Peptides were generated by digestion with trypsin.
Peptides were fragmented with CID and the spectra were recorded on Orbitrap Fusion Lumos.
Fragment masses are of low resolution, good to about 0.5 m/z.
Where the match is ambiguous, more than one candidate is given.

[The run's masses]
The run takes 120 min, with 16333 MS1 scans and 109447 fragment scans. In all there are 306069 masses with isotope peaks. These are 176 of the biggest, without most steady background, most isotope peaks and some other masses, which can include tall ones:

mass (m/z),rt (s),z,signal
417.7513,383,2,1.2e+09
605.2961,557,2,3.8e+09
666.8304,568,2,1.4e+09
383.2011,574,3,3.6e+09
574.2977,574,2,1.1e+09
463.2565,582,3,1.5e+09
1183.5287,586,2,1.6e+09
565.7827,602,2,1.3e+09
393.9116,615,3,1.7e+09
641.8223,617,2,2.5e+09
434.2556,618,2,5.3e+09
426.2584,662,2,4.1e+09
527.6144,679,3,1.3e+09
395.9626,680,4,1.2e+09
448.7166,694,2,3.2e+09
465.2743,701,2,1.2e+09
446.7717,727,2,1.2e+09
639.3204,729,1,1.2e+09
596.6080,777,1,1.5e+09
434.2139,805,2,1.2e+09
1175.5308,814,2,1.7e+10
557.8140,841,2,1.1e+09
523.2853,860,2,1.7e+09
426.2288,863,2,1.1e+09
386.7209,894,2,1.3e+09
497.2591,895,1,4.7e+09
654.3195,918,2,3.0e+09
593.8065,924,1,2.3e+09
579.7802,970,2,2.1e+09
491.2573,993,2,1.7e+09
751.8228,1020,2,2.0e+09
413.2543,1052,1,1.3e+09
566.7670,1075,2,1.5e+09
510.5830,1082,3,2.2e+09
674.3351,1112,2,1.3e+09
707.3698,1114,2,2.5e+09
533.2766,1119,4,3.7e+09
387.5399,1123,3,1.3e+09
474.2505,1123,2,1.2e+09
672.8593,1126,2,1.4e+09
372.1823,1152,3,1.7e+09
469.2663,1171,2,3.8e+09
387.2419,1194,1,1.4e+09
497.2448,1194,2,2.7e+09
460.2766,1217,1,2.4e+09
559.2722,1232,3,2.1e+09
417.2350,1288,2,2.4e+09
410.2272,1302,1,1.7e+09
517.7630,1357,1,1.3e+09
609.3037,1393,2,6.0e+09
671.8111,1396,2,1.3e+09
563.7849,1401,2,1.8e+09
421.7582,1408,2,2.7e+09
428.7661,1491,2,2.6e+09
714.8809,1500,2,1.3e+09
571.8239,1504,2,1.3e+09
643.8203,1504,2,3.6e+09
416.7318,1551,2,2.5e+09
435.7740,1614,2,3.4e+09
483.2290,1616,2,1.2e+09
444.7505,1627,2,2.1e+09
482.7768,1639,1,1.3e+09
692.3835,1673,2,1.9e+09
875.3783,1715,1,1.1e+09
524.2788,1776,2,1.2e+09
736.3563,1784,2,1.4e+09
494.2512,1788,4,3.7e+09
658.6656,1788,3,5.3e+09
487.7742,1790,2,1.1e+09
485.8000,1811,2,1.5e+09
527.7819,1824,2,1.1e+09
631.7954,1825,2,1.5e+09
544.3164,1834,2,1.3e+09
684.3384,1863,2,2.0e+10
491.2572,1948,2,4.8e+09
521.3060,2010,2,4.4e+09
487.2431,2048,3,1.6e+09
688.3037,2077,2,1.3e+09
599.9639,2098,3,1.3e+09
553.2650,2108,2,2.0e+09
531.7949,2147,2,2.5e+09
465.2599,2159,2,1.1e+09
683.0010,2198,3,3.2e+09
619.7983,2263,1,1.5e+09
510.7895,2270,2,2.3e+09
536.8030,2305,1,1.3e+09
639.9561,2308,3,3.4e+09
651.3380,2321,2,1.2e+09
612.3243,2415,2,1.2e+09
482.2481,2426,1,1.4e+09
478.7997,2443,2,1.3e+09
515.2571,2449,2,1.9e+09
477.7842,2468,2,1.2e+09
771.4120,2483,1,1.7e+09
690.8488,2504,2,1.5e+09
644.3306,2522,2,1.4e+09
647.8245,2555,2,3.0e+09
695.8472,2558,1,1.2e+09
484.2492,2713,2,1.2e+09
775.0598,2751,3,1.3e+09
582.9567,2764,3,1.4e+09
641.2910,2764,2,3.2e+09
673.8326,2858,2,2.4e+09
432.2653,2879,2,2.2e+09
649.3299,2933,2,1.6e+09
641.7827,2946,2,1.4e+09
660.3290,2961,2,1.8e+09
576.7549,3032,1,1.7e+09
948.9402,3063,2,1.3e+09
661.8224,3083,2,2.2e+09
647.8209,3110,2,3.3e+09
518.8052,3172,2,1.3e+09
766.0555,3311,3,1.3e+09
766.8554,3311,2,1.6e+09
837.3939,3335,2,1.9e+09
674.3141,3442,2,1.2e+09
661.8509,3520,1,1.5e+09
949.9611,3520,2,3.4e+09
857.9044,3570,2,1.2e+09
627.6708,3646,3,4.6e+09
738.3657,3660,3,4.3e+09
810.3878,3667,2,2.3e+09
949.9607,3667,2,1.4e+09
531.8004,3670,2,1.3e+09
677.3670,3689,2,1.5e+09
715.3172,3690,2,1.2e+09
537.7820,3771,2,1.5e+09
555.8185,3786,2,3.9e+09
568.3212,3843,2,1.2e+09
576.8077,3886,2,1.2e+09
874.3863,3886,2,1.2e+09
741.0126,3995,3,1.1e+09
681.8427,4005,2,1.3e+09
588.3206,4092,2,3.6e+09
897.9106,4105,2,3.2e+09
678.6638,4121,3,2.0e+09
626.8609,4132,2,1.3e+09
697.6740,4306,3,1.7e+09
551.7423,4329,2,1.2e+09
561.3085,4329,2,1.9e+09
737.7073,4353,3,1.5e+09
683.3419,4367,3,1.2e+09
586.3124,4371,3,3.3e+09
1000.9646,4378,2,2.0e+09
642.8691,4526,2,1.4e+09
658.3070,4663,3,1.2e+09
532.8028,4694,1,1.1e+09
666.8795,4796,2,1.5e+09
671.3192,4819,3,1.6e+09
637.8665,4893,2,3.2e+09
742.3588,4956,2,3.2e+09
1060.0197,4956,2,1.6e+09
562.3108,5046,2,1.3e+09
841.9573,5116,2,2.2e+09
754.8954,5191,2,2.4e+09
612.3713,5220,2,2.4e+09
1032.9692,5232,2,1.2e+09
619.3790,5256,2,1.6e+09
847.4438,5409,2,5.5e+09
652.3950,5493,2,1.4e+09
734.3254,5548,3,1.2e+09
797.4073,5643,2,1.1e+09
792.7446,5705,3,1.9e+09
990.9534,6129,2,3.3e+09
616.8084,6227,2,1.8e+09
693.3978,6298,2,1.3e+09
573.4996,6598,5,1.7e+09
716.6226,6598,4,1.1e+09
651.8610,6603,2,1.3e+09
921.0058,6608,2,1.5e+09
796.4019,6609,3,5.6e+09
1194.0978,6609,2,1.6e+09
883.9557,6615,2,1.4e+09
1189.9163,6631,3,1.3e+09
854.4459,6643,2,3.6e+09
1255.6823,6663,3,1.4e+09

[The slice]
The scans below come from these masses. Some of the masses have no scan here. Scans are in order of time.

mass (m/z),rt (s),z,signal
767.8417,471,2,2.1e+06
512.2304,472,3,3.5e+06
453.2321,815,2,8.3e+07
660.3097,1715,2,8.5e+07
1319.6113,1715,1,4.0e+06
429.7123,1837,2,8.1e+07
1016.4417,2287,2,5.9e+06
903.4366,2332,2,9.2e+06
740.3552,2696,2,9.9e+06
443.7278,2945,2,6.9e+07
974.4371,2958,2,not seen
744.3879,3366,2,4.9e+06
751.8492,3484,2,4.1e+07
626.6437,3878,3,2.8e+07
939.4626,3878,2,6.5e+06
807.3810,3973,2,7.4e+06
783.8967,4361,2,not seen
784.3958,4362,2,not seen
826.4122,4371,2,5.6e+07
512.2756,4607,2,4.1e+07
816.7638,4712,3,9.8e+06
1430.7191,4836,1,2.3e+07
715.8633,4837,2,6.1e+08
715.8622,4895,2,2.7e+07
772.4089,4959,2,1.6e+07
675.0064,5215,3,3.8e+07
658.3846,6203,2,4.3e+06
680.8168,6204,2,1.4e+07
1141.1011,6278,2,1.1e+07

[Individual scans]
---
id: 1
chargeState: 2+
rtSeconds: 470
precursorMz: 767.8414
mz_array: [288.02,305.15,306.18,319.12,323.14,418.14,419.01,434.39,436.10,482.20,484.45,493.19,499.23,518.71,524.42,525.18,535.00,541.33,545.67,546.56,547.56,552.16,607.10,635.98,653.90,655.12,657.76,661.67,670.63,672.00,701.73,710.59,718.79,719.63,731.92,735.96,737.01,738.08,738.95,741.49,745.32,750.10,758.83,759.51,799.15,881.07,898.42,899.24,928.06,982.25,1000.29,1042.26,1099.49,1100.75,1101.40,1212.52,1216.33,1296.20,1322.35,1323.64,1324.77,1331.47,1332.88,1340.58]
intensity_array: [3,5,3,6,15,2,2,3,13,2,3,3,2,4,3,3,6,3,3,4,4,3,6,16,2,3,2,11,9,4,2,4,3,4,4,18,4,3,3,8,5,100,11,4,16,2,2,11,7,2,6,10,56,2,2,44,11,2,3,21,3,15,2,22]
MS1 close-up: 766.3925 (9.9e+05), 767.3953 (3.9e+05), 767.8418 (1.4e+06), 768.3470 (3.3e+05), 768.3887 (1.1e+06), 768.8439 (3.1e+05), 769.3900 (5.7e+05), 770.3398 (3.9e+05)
Explained peaks: 319.12: y3 +DGK, 535.00: y5 +TD, 635.98: y6 +T, 799.15: y7 +Y, 1042.26: y9 +NE, 1099.49: y10 +G, 1212.52: y11 +L, 1340.58: y12 +Q, 670.63: y12^2+, 323.14: b3 +GHQ, 436.10: b4 +L, 493.19: b5 +G, 607.10: b6 +N, 735.96: b7 +E, 899.24: b8 +Y, 1000.29: b9 +T, 1101.40: b10 +T, 1216.33: b11 +D, 1331.47: b12 +D, 1322.35: y12-18, 661.67: y12-18^2+, 418.14: b4-18, 419.01: b4-17, 982.25: b9-18, 758.83: precursor-18^2+, 737.01: b7 iso1
Ranked matches:
1) GHQLGNEYTTDDGK: very high

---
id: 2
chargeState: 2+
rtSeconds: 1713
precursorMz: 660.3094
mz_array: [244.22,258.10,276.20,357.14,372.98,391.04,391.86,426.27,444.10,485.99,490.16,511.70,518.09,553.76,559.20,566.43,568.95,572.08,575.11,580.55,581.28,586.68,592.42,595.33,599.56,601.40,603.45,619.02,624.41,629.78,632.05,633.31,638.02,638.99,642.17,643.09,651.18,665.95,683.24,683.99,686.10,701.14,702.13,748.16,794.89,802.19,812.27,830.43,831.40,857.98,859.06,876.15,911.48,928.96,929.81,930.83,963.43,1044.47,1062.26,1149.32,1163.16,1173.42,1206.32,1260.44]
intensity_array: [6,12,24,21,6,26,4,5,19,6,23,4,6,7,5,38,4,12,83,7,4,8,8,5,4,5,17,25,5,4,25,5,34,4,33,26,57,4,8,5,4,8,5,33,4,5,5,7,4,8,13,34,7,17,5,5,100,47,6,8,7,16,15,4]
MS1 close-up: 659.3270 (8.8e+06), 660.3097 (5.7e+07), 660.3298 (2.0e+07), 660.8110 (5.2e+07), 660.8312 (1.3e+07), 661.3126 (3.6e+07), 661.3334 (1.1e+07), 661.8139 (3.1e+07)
Explained peaks: 276.20: y2 +EK, 391.04: y3 +D, 490.16: y4 +V, 619.02: y5 +E, 748.16: y6 +E, 876.15: y7 +Q, 963.43: y8 +S, 1149.32: y9 +W, 575.11: y9^2+, 1206.32: y10 +G, 357.14: b3 +LGW, 444.10: b4 +S, 572.08: b5 +Q, 701.14: b6 +E, 830.43: b7 +E, 1044.47: b9 +VD, 1173.42: b10 +E, 258.10: y2-18, 372.98: y3-18, 426.27: b4-18, 683.24: b6-18, 812.27: b7-18, 911.48: b8-18, 802.19: a7, 651.18: precursor-18^2+, 391.86: y3 iso1, 831.40: b7 iso1
Ranked matches:
1) LGWSQEEVDEK: very high

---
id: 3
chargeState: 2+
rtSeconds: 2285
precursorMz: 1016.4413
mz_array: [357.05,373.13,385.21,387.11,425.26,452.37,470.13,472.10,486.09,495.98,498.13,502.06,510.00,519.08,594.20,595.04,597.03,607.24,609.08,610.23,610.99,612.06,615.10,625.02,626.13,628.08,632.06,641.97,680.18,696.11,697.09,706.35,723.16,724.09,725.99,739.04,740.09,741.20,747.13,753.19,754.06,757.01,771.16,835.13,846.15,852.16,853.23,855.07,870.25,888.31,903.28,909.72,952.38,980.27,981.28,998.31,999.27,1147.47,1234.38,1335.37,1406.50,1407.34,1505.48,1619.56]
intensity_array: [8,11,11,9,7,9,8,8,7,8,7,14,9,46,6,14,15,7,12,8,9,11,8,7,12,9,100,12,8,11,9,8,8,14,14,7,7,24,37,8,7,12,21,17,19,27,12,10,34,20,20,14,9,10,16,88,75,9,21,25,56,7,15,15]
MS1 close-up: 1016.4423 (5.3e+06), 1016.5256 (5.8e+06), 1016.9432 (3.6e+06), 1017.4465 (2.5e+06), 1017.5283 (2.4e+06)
Explained peaks: 425.26: y3 +DYK, 597.03: y5 +GD, 855.07: y7 +EE, 1234.38: y10 +SEY, 1335.37: y11 +T, 1406.50: y12 +A, 1505.48: y13 +V, 753.19: y13^2+, 1619.56: y14 +N, 626.13: b6, 510.00: b5-17, 609.08: b6-17, 680.18: b7-17, 1407.34: y12 iso1
Ranked matches:
1) GQNLNVATSEYEEGDDYK: very high

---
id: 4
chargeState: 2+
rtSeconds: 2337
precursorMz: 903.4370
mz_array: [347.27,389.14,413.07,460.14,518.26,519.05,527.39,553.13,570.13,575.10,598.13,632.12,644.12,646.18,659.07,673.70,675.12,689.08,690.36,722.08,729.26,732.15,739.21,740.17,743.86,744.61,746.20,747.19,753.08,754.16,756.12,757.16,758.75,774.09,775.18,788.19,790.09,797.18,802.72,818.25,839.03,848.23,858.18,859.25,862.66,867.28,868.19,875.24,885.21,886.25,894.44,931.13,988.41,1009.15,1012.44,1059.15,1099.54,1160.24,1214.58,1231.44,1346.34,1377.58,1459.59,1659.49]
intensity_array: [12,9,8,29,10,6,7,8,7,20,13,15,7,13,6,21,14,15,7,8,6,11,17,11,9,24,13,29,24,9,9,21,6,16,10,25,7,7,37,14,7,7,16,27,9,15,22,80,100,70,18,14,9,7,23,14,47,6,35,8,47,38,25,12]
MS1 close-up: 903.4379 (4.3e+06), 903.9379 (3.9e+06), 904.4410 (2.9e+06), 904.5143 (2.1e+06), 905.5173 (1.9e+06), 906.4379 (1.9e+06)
Explained peaks: 347.27: y3 +SLK, 460.14: y4 +I, 646.18: y6 +AD, 747.19: y7 +T, 818.25: y8 +A, 875.24: y9 +G, 1012.44: y10 +H, 1099.54: y11 +S, 1214.58: y12 +D, 1377.58: y13 +Y, 802.72: y15^2+ +VQ, 931.13: b8, 988.41: b9 +G, 1059.15: b10 +A, 1160.24: b11 +T, 1231.44: b12 +A, 1346.34: b13 +D, 673.70: b13^2+, 1459.59: b14 +I, 1659.49: b16 +SL, 729.26: y7-18, 689.08: b6-18, 690.36: b6-17, 575.10: b5-17 or y5, 894.44: precursor-18^2+
Ranked matches:
1) SNVQYDSHGATADISLK: very high

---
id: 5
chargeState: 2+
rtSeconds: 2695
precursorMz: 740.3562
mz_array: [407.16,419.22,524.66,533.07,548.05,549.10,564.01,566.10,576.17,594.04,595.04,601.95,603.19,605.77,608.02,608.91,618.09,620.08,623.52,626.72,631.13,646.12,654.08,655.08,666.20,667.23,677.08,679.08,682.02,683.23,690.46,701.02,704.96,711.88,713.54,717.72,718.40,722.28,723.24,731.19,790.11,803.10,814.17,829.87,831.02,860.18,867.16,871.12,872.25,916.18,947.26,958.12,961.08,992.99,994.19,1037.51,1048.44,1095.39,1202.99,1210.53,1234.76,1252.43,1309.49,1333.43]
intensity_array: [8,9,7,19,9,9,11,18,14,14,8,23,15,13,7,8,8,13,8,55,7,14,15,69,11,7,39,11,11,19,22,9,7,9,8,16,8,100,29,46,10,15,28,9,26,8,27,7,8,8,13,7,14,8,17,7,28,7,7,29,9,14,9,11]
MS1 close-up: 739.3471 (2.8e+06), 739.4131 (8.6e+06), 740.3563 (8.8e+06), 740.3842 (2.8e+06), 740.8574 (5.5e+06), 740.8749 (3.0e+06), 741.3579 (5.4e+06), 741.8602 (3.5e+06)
Explained peaks: 533.07: y5, 620.08: y6 +S, 677.08: y7 +G, 814.17: y8 +H, 961.08: y9 +F, 1048.44: y10 +S, 524.66: y10^2+, 1252.43: y12 +GF, 626.72: y12^2+, 683.23: y13^2+ +L, 666.20: b6, 803.10: b7 +H, 860.18: b8 +G, 947.26: b9 +S, 1333.43: b13, 731.19: precursor-18^2+
Ranked matches:
1) NLGFSFHGSPASMK: very high

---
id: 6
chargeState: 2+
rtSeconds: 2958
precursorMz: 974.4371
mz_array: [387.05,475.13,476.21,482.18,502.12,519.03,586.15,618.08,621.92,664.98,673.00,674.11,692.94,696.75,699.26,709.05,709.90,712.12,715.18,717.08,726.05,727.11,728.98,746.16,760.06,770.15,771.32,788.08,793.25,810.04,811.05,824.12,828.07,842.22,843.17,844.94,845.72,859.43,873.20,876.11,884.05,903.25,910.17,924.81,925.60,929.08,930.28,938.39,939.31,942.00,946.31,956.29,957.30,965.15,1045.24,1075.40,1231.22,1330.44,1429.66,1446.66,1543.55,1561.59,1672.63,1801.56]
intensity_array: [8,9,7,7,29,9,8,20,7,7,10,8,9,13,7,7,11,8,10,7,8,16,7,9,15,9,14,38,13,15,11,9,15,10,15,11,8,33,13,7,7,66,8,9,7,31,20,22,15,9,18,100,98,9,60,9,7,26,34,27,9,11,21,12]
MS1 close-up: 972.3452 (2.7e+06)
Explained peaks: 519.03: y4, 618.08: y5 +V, 717.08: y6 +V, 903.25: y7 +W, 1075.40: y9 +GD, 1446.66: y13, 1561.59: y14 +D, 502.12: b4, 760.06: b7 +NSG, 873.20: b8 +L, 1045.24: b10 +GD, 1231.22: b11 +W, 1330.44: b12 +V, 1429.66: b13 +V, 1543.55: b14 +N, 1672.63: b15 +E, 1801.56: b16 +E, 699.26: y6-18, 965.15: precursor-18^2+
Ranked matches:
1) RDDDNSGLGDWVVNEEK: very high

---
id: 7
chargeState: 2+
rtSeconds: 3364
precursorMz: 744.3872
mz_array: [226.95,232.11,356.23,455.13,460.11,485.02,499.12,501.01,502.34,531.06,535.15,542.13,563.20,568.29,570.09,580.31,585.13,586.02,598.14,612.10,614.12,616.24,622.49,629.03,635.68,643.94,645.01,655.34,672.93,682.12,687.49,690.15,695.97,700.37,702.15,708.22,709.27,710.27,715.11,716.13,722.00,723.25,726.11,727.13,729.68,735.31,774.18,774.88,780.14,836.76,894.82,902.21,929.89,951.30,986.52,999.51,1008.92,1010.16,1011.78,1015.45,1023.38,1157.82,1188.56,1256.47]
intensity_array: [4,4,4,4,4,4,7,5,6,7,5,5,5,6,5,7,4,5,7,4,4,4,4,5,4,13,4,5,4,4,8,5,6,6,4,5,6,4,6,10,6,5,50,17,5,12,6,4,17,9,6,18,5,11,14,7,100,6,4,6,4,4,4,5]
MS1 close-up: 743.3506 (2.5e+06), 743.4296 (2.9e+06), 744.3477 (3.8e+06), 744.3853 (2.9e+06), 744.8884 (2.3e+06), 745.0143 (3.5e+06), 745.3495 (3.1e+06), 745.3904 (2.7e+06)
Explained peaks: 232.11: y2 +GR, 460.11: y4 +EV, 774.18: y7 +SNI, 902.21: y9 +GA, 1015.45: y10 +L, 1256.47: b12, 455.13: b4-18, 568.29: b5-18, 735.31: precursor-18^2+
Ranked matches:
1) ELTELGASNIEVGR: high

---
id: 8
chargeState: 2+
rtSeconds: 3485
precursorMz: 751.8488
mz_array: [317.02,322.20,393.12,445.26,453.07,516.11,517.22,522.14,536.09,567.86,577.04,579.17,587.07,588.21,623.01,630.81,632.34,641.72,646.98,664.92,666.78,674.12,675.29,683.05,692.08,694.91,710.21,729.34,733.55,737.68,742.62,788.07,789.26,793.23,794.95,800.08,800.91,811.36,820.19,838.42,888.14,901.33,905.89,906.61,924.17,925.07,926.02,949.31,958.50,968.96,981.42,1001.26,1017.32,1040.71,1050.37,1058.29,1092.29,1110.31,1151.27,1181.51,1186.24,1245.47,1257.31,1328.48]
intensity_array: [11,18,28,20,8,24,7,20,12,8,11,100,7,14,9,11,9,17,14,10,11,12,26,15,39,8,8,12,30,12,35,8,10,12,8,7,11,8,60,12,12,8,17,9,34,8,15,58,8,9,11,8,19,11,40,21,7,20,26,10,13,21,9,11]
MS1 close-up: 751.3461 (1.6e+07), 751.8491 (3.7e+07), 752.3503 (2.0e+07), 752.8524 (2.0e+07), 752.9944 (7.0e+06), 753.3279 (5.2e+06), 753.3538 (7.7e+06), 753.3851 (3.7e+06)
Explained peaks: 322.20: y2 +FR, 393.12: y3 +A, 522.14: y4 +E, 579.17: y5 +G, 692.08: y6 +I, 820.19: y7 +Q, 949.31: y8 +E, 1050.37: y9 +T, 1151.27: y10 +T, 641.72: y11^2+ +M, 453.07: b4, 683.05: b6 +TE, 811.36: b7 +Q, 924.17: b8 +I, 981.42: b9 +G, 1110.31: b10 +E, 1181.51: b11 +A, 1328.48: b12 +F, 674.12: y6-18, 675.29: y6-17, 536.09: b5-18, 793.23: b7-18, 1092.29: b10-18, 742.62: precursor-18^2+, 925.07: b8 iso1
Ranked matches:
1) YGMTTEQIGEAFR: very high

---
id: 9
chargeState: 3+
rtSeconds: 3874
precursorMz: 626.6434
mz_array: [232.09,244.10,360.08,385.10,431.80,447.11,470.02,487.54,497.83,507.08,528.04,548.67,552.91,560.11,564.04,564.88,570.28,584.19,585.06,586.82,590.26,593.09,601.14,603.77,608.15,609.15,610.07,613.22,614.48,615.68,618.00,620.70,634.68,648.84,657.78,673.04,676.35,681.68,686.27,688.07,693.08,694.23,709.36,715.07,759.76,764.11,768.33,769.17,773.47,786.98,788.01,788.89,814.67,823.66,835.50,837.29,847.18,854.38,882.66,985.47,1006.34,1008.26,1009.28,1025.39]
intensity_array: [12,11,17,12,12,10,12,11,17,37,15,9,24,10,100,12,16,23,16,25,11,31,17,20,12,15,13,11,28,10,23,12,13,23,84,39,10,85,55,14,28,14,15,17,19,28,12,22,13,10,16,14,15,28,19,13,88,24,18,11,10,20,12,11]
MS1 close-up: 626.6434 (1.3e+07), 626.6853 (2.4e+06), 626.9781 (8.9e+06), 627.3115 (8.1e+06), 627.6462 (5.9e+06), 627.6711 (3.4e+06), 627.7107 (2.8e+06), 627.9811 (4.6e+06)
Explained peaks: 360.08: y3 +QGR, 507.08: y4 +F, 564.04: y5 +G, 693.08: y6 +E, 764.11: y7 +A, 447.11: y8^2+ +E, 854.38: y16^2+, 882.66: y17^2+ +G, 593.09: b12^2+, 657.78: b13^2+ +E, 686.27: b14^2+ +G, 759.76: b15^2+ +F, 823.66: b16^2+ +Q, 548.67: b11-18^2+, 584.19: b12-18^2+, 620.70: precursor-18^3+, 564.88: y5 iso1, 694.23: y6 iso1
Ranked matches:
1) IGSSFGHVLSEAEGFQGR: very high

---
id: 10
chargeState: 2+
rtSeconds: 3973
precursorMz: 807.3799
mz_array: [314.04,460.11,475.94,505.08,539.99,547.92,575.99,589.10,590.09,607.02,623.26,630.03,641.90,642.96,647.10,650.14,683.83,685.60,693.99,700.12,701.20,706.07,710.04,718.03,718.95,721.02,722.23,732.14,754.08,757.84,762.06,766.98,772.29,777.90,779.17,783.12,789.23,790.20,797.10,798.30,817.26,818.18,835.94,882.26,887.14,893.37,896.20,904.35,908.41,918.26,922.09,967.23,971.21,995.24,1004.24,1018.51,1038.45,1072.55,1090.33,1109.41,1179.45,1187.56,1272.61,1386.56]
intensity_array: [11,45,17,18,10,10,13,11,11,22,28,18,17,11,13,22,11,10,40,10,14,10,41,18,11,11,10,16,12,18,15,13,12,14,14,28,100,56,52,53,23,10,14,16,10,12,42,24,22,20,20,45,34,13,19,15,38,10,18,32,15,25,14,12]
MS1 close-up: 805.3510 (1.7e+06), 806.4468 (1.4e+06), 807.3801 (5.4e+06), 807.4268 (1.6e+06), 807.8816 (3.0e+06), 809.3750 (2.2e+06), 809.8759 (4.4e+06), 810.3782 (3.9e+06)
Explained peaks: 475.94: y4, 623.26: y5 +F, 710.04: y6 +S, 797.10: y7 +S, 896.20: y8 +V, 967.23: y9 +A, 1038.45: y10 +A, 1109.41: y11 +A, 1272.61: y12 +Y, 1386.56: y13 +N, 693.99: y13^2+, 505.08: b4, 575.99: b5 +A, 647.10: b6 +A, 718.03: b7 +A, 817.26: b8 +V, 904.35: b9 +S, 779.17: y7-18, 630.03: b6-17, 700.12: b7-18, 701.20: b7-17, 314.04: a3, 798.30: precursor-18^2+, 718.95: b7 iso1, 818.18: b8 iso1
Ranked matches:
1) NLNYAAAVSSFDADR: very high

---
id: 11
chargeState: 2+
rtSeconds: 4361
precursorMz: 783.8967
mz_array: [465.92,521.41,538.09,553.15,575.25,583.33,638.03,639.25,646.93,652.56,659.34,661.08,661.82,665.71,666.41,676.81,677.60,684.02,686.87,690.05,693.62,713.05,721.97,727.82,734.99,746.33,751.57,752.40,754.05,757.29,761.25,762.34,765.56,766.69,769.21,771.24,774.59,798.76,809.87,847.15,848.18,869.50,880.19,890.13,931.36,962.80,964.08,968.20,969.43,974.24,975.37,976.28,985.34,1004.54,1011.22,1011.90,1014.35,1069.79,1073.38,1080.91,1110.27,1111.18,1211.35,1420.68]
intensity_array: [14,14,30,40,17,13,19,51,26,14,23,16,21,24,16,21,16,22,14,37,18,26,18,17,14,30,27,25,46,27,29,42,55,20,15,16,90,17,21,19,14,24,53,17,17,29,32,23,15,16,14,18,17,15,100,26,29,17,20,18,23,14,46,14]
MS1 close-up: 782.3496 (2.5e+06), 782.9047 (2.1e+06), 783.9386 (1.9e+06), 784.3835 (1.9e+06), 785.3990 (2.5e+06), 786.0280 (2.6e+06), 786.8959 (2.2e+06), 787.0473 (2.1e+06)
Explained peaks: 553.15: y4, 666.41: y5 +I, 880.19: y7 +DV, 1011.22: y8 +M, 1110.27: y9 +V, 1211.35: y10 +T, 1014.35: b10, 1420.68: b13 +YNE, 538.09: b6-18, 774.59: precursor-18^2+, 1111.18: y9 iso1
Ranked matches:
1) AVGQTVMDVIYNEK: moderate

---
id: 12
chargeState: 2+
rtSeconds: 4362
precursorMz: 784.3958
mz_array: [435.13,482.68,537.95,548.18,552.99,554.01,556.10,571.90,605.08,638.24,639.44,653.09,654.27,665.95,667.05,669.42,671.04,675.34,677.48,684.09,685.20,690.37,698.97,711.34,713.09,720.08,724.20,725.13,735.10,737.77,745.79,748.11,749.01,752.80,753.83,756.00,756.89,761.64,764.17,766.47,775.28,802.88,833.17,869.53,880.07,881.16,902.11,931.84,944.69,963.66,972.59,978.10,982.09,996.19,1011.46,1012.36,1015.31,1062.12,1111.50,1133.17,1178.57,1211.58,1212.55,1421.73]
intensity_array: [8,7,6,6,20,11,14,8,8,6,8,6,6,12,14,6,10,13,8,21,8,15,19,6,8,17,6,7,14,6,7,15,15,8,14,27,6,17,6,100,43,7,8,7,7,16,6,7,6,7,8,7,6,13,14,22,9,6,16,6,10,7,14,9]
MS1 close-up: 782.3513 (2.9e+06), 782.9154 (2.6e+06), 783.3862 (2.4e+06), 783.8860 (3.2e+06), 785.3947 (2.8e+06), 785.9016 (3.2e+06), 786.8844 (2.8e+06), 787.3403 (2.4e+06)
Explained peaks: 667.05: y5, 766.47: y6 +V, 881.16: y7 +D, 1012.36: y8 +M, 1111.50: y9 +V, 1212.55: y10 +T, 671.04: y11^2+ +Q, 749.01: y13^2+ +VG, 556.10: b6, 1421.73: b13, 690.37: y12-18^2+, 775.28: precursor-18^2+
Ranked matches:
1) AVGQTVMDVIYN(deam)EK: moderate
2) AVGQTVMDVIYNEK selected as M+1: very low
A deamidated peptide is hard to tell from a heavier isotope of the unmodified one.

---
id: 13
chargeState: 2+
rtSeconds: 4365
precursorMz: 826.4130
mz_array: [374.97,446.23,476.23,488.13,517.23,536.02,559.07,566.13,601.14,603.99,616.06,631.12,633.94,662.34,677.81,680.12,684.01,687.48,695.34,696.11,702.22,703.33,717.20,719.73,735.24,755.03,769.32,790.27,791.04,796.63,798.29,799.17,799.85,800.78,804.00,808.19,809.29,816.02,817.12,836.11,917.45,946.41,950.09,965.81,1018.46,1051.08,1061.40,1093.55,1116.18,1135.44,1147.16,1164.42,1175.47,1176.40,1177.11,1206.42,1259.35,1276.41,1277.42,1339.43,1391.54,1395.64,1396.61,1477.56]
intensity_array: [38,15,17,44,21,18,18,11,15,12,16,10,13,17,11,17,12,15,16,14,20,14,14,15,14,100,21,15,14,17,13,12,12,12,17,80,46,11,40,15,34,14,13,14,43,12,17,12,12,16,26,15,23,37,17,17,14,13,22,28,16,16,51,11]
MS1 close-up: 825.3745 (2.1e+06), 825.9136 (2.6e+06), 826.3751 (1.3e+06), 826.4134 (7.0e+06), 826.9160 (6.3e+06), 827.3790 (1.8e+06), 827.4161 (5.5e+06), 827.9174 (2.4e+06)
Explained peaks: 374.97: y3 +AER, 488.13: y4 +L, 601.14: y5 +L, 702.22: y6 +T, 917.45: y8 +TN, 1018.46: y9 +T, 1276.41: y11 +EE, 1391.54: y12 +D, 633.94: b5, 735.24: b6 +T, 836.11: b7 +T, 950.09: b8 +N, 1164.42: b10 +TL, 1277.42: b11 +L, 1477.56: b13 +AE, 798.29: y7-18, 616.06: b5-18, 717.20: b6-18, 1259.35: b11-18 or y11-17, 817.12: precursor-18^2+
Ranked matches:
1) LFDEETTNTLLAER: very high

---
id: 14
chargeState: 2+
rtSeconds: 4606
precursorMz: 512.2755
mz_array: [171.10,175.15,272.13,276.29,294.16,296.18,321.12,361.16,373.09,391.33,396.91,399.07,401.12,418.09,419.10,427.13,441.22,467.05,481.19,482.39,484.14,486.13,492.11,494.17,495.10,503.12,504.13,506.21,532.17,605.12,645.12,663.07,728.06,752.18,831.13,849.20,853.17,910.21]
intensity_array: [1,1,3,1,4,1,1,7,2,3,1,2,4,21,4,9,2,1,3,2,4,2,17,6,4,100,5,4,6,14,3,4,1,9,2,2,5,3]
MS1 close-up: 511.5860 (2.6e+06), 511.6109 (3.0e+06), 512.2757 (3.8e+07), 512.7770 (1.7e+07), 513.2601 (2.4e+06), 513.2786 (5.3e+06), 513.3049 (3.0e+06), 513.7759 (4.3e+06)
Explained peaks: 361.16: y2 +WR, 492.11: y3 +M, 605.12: y4 +I, 752.18: y5 +F, 853.17: y6 +T, 427.13: y6^2+, 910.21: y7 +G, 272.13: b3 +LGT, 532.17: b5 +FI, 663.07: b6 +M, 418.09: y6-18^2+, 401.12: b4-18, 645.12: b6-18, 503.12: precursor-18^2+
Ranked matches:
1) LGTFIMWR: very high

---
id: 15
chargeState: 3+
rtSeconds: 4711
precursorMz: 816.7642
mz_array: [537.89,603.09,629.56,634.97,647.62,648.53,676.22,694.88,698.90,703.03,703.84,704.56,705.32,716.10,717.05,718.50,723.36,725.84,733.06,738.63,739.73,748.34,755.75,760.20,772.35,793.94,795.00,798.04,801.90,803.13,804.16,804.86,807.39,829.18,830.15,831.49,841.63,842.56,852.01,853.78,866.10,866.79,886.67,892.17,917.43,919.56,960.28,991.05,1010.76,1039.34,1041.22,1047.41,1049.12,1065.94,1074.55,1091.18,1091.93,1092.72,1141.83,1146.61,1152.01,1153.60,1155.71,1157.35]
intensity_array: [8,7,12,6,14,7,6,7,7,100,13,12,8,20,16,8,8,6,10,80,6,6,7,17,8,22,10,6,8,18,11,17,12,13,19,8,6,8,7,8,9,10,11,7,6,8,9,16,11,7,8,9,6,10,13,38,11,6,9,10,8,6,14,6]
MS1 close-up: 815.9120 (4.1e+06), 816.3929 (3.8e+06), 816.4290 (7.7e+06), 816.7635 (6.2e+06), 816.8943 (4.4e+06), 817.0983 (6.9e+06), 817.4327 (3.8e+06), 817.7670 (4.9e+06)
Explained peaks: 704.56: y13^2+, 1047.41: y19^2+, 1039.34: b9, 703.03: b12^2+ +IHD, 866.10: b15^2+ +NVI, 738.63: b20^3+, 760.20: b13^2+ or y14-18^2+
Ranked matches:
1) HESIAQFPEIHDNVIIVNGVSK selected as M+2: very low

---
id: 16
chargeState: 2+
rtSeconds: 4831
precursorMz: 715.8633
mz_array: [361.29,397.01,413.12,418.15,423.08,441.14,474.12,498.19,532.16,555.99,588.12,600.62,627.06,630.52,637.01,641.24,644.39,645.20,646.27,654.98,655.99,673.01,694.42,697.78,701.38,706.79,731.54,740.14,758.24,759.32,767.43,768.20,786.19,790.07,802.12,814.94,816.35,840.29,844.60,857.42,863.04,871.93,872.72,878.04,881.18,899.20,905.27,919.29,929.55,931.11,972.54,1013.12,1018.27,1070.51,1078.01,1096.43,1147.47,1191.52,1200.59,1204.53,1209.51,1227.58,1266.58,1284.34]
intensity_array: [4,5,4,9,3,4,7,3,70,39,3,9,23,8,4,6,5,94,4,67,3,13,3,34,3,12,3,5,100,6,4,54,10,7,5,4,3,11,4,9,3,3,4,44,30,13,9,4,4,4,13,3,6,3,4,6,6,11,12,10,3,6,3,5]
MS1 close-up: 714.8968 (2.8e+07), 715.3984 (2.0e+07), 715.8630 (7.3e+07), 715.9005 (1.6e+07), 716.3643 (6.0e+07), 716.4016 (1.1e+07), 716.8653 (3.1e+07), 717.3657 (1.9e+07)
Explained peaks: 418.15: y4, 532.16: y5 +N, 645.20: y6 +I, 758.24: y7 +I, 857.42: y8 +V, 972.54: y9 +D, 1200.59: y10 +C(nem), 600.62: y10^2+, 673.01: b5, 786.19: b6 +I, 899.20: b7 +I, 1227.58: b10 +NTL, 840.29: y8-17, 441.14: b3-18, 555.99: b4-18, 654.98: b5-18, 768.20: b6-18, 881.18: b7-18, 1096.43: b9-18, 1209.51: b10-18, 1266.58: b11-18, 706.79: precursor-18^2+, 646.27: y6 iso1, 655.99: b5-18 iso1, 759.32: y7 iso1
Ranked matches:
1) ETC(nem)DVIINTLGK: very high

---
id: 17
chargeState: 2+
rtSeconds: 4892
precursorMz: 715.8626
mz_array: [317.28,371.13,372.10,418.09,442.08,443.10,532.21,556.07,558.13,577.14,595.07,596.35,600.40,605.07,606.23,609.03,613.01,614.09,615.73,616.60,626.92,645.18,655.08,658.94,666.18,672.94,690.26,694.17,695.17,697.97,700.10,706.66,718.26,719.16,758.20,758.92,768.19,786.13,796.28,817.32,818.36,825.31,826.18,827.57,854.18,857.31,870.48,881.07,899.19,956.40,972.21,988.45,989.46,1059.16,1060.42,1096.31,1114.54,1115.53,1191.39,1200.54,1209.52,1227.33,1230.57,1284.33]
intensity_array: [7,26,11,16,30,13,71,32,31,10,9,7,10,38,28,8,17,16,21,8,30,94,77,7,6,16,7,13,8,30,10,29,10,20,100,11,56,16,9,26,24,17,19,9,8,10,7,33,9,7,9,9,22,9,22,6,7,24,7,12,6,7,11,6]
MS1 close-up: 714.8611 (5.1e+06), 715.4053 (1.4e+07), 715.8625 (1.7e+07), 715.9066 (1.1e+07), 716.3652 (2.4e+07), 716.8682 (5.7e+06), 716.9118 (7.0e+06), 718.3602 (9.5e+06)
Same precursor as scan 16. Recurring here: that scan's b10, y4, y5, y6, y7, y8, y9 and y10.
Explained peaks: 317.28: y3 +LGK, 418.09: y4 +T, 532.21: y5 +N, 645.18: y6 +I, 758.20: y7 +I, 857.31: y8 +V, 972.21: y9 +D, 1200.54: y10 +C(nem), 672.94: b5, 786.13: b6 +I, 899.19: b7 +I, 1114.54: b9 +NT, 1227.33: b10 +L, 1284.33: b11 +G, 556.07: b4-18, 655.08: b5-18, 768.19: b6-18, 1096.31: b9-18, 1209.52: b10-18, 706.66: precursor-18^2+
Ranked matches:
1) ETC(nem)DVIINTLGK: very high

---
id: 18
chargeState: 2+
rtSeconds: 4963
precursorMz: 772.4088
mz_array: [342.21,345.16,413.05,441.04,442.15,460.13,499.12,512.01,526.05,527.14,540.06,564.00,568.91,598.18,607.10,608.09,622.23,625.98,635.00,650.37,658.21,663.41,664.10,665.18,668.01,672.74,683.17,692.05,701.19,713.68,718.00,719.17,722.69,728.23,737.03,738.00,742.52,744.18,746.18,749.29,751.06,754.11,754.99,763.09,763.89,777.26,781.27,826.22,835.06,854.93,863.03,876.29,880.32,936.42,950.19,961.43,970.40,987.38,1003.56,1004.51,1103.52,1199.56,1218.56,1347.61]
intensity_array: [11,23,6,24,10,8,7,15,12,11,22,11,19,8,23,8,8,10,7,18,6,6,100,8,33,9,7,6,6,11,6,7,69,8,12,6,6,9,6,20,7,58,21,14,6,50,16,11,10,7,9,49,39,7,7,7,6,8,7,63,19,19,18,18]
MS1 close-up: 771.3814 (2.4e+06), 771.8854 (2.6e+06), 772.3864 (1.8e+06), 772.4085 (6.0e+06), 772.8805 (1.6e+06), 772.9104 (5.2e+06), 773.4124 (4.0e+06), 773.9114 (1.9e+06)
Explained peaks: 345.16: y3 +GIR, 460.13: y4 +D, 607.10: y5 +F, 664.10: y6 +G, 777.26: y7 +I, 876.29: y8 +V, 1004.51: y9 +Q, 1103.52: y10 +V, 1218.56: y11 +D, 1347.61: y12 +E, 722.69: y13^2+ +P, 441.04: b4, 540.06: b5 +V, 668.01: b6 +Q, 880.32: b8 +VI, 1199.56: b11 +GFD, 987.38: y9-17, 749.29: b7-18, 413.05: a4, 512.01: a5, 763.09: precursor-18^2+, 608.09: y5 iso1, 665.18: y6 iso1
Ranked matches:
1) VPEDVQVIGFDGIR: very high

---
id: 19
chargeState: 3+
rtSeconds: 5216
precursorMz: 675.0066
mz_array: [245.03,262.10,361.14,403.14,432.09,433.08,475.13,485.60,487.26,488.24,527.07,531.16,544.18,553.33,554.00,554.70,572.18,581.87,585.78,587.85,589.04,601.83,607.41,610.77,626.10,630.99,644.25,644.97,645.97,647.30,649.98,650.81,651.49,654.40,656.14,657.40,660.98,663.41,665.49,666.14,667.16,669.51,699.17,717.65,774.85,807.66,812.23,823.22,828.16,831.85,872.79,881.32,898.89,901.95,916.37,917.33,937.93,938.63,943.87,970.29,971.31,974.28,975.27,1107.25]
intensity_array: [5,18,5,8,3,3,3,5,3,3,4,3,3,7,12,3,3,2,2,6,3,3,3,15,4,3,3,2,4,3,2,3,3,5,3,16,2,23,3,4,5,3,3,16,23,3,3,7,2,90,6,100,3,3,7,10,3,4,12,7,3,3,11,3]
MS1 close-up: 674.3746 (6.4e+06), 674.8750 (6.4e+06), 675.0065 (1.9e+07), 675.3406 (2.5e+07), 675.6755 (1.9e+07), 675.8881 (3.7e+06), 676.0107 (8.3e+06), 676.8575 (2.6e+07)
Explained peaks: 403.14: y2 +C(nem)R, 554.00: y8^2+, 610.77: y9^2+ +L, 717.65: y11^2+ +TI, 774.85: y12^2+ +N, 831.85: y13^2+ +N, 881.32: y14^2+ +V, 938.63: y15^2+ +N, 262.10: b2 +FN, 361.14: b3 +V, 475.13: b4 +N, 245.03: b2-17, 572.18: b5-17
Ranked matches:
1) FNVNNTILHPEIVEC(nem)R: very high

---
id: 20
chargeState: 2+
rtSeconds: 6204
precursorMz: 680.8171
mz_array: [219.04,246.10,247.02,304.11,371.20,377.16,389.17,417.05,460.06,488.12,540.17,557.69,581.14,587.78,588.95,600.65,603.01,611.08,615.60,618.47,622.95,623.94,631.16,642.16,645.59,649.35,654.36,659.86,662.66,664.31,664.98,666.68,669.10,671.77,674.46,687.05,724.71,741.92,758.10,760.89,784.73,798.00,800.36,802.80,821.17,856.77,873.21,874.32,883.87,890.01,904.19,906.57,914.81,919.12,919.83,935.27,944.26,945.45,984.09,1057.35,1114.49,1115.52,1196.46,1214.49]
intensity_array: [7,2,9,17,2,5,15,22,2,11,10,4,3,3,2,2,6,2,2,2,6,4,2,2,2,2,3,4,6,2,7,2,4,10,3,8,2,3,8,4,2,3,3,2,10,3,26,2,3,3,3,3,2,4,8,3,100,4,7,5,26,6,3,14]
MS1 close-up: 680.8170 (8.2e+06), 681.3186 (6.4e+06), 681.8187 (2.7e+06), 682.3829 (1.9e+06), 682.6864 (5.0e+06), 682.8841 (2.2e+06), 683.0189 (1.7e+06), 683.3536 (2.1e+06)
Explained peaks: 246.10: y2 +VK, 377.16: y3 +M, 540.17: y4 +Y, 687.05: y5 +F, 758.10: y6 +A, 873.21: y7 +D, 944.26: y8 +A, 1057.35: y9 +I, 1114.49: y10 +G, 557.69: y10^2+, 247.02: b2 +DM, 304.11: b3 +G, 417.05: b4 +I, 488.12: b5 +A, 603.01: b6 +D, 821.17: b8 +AF, 1214.49: b11 +YMV, 1196.46: b11-18, 219.04: a2, 389.17: a4, 460.06: a5, 671.77: precursor-18^2+, 874.32: y7 iso1, 945.45: y8 iso1
Ranked matches:
1) DMGIADAFYMVK: very high

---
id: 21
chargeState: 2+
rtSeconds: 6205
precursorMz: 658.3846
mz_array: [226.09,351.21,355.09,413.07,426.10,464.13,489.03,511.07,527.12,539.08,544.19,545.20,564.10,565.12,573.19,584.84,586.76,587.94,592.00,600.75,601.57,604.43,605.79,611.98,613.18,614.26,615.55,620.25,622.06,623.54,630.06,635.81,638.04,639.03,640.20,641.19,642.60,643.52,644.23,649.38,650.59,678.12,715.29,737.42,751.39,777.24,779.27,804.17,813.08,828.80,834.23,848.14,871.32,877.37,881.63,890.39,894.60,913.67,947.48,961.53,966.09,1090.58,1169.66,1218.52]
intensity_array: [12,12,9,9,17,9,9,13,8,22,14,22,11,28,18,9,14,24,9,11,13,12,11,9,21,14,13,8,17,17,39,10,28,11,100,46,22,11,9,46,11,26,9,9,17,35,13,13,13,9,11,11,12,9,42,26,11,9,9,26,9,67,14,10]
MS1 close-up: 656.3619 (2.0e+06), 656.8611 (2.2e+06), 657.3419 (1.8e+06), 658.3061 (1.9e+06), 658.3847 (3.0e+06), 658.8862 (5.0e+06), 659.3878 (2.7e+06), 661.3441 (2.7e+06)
Explained peaks: 351.21: y3 +FGK, 464.13: y4 +L, 565.12: y5 +T, 678.12: y6 +L, 777.24: y7 +V, 890.39: y8 +L, 961.53: y9 +A, 1090.58: y10 +E, 1218.52: y11 +Q, 226.09: b2 +PQ, 355.09: b3 +E, 426.10: b4 +A, 539.08: b5 +L, 638.04: b6 +V, 751.39: b7 +L, 1169.66: b11, 620.25: b6-18, 834.23: b8-18, 947.48: b9-18, 511.07: a5, 649.38: precursor-18^2+, 639.03: b6 iso1
Ranked matches:
1) PQEALVLTLFGK: very high

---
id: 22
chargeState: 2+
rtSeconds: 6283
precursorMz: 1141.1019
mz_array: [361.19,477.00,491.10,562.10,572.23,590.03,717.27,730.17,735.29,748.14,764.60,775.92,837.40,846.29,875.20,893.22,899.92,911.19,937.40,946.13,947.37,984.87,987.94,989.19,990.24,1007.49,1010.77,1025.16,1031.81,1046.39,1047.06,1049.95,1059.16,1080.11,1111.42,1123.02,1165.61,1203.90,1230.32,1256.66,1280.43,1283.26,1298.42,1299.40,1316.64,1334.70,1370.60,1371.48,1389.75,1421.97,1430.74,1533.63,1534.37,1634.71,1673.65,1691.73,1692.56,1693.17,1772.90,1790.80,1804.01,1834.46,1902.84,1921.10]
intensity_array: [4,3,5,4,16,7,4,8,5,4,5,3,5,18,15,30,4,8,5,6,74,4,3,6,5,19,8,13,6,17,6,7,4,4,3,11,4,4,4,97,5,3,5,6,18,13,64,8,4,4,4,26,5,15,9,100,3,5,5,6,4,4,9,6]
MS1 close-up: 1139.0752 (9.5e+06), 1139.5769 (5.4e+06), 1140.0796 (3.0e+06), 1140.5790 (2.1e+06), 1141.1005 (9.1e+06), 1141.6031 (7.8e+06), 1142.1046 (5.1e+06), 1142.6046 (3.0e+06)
Explained peaks: 361.19: y3 +TLK, 717.27: y6 +EQV, 846.29: y7 +E, 947.37: y8 +T, 1046.39: y9 +V, 1256.66: y11 +PL, 1370.60: y12 +N, 1533.63: y13 +Y, 1634.71: y14 +T, 1691.73: y15 +G, 1790.80: y16 +V, 1010.77: y18^2+ +ET, 491.10: b4, 590.03: b5 +V, 748.14: b7 +GT, 911.19: b8 +Y, 1025.16: b9 +N, 1334.70: b12 +PLV, 1673.65: y15-18, 1772.90: y16-18, 572.23: b5-18, 730.17: b7-18, 893.22: b8-18, 1007.49: b9-18, 1316.64: b12-18, 1902.84: b17-18, 562.10: a5, 1371.48: y12 iso1, 1692.56: y15 iso1
Ranked matches:
1) FIETVGTYNPLVTEEQVTLK: very high

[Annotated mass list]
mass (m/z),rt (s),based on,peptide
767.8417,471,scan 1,GHQLGNEYTTDDGK
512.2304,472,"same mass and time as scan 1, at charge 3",GHQLGNEYTTDDGK
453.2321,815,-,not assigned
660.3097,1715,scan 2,LGWSQEEVDEK
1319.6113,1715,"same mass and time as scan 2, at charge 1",LGWSQEEVDEK
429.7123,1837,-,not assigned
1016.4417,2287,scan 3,GQNLNVATSEYEEGDDYK
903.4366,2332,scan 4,SNVQYDSHGATADISLK
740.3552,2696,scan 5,NLGFSFHGSPASMK
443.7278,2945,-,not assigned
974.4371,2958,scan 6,RDDDNSGLGDWVVNEEK
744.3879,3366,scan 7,ELTELGASNIEVGR
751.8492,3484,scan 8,YGMTTEQIGEAFR
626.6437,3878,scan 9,IGSSFGHVLSEAEGFQGR
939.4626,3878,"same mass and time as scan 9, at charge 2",IGSSFGHVLSEAEGFQGR
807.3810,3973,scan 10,NLNYAAAVSSFDADR
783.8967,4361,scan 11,AVGQTVMDVIYNEK (uncertain)
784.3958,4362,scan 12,AVGQTVMDVIYN(deam)EK (uncertain)
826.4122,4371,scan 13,LFDEETTNTLLAER
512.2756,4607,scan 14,LGTFIMWR
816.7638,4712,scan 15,HESIAQFPEIHDNVIIVNGVSK selected as M+2 (only a guess)
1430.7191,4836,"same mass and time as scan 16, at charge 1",ETC(nem)DVIINTLGK
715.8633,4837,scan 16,ETC(nem)DVIINTLGK
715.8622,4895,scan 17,ETC(nem)DVIINTLGK
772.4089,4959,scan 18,VPEDVQVIGFDGIR
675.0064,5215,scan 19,FNVNNTILHPEIVEC(nem)R
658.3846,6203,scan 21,PQEALVLTLFGK
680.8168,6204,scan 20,DMGIADAFYMVK
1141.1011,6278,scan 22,FIETVGTYNPLVTEEQVTLK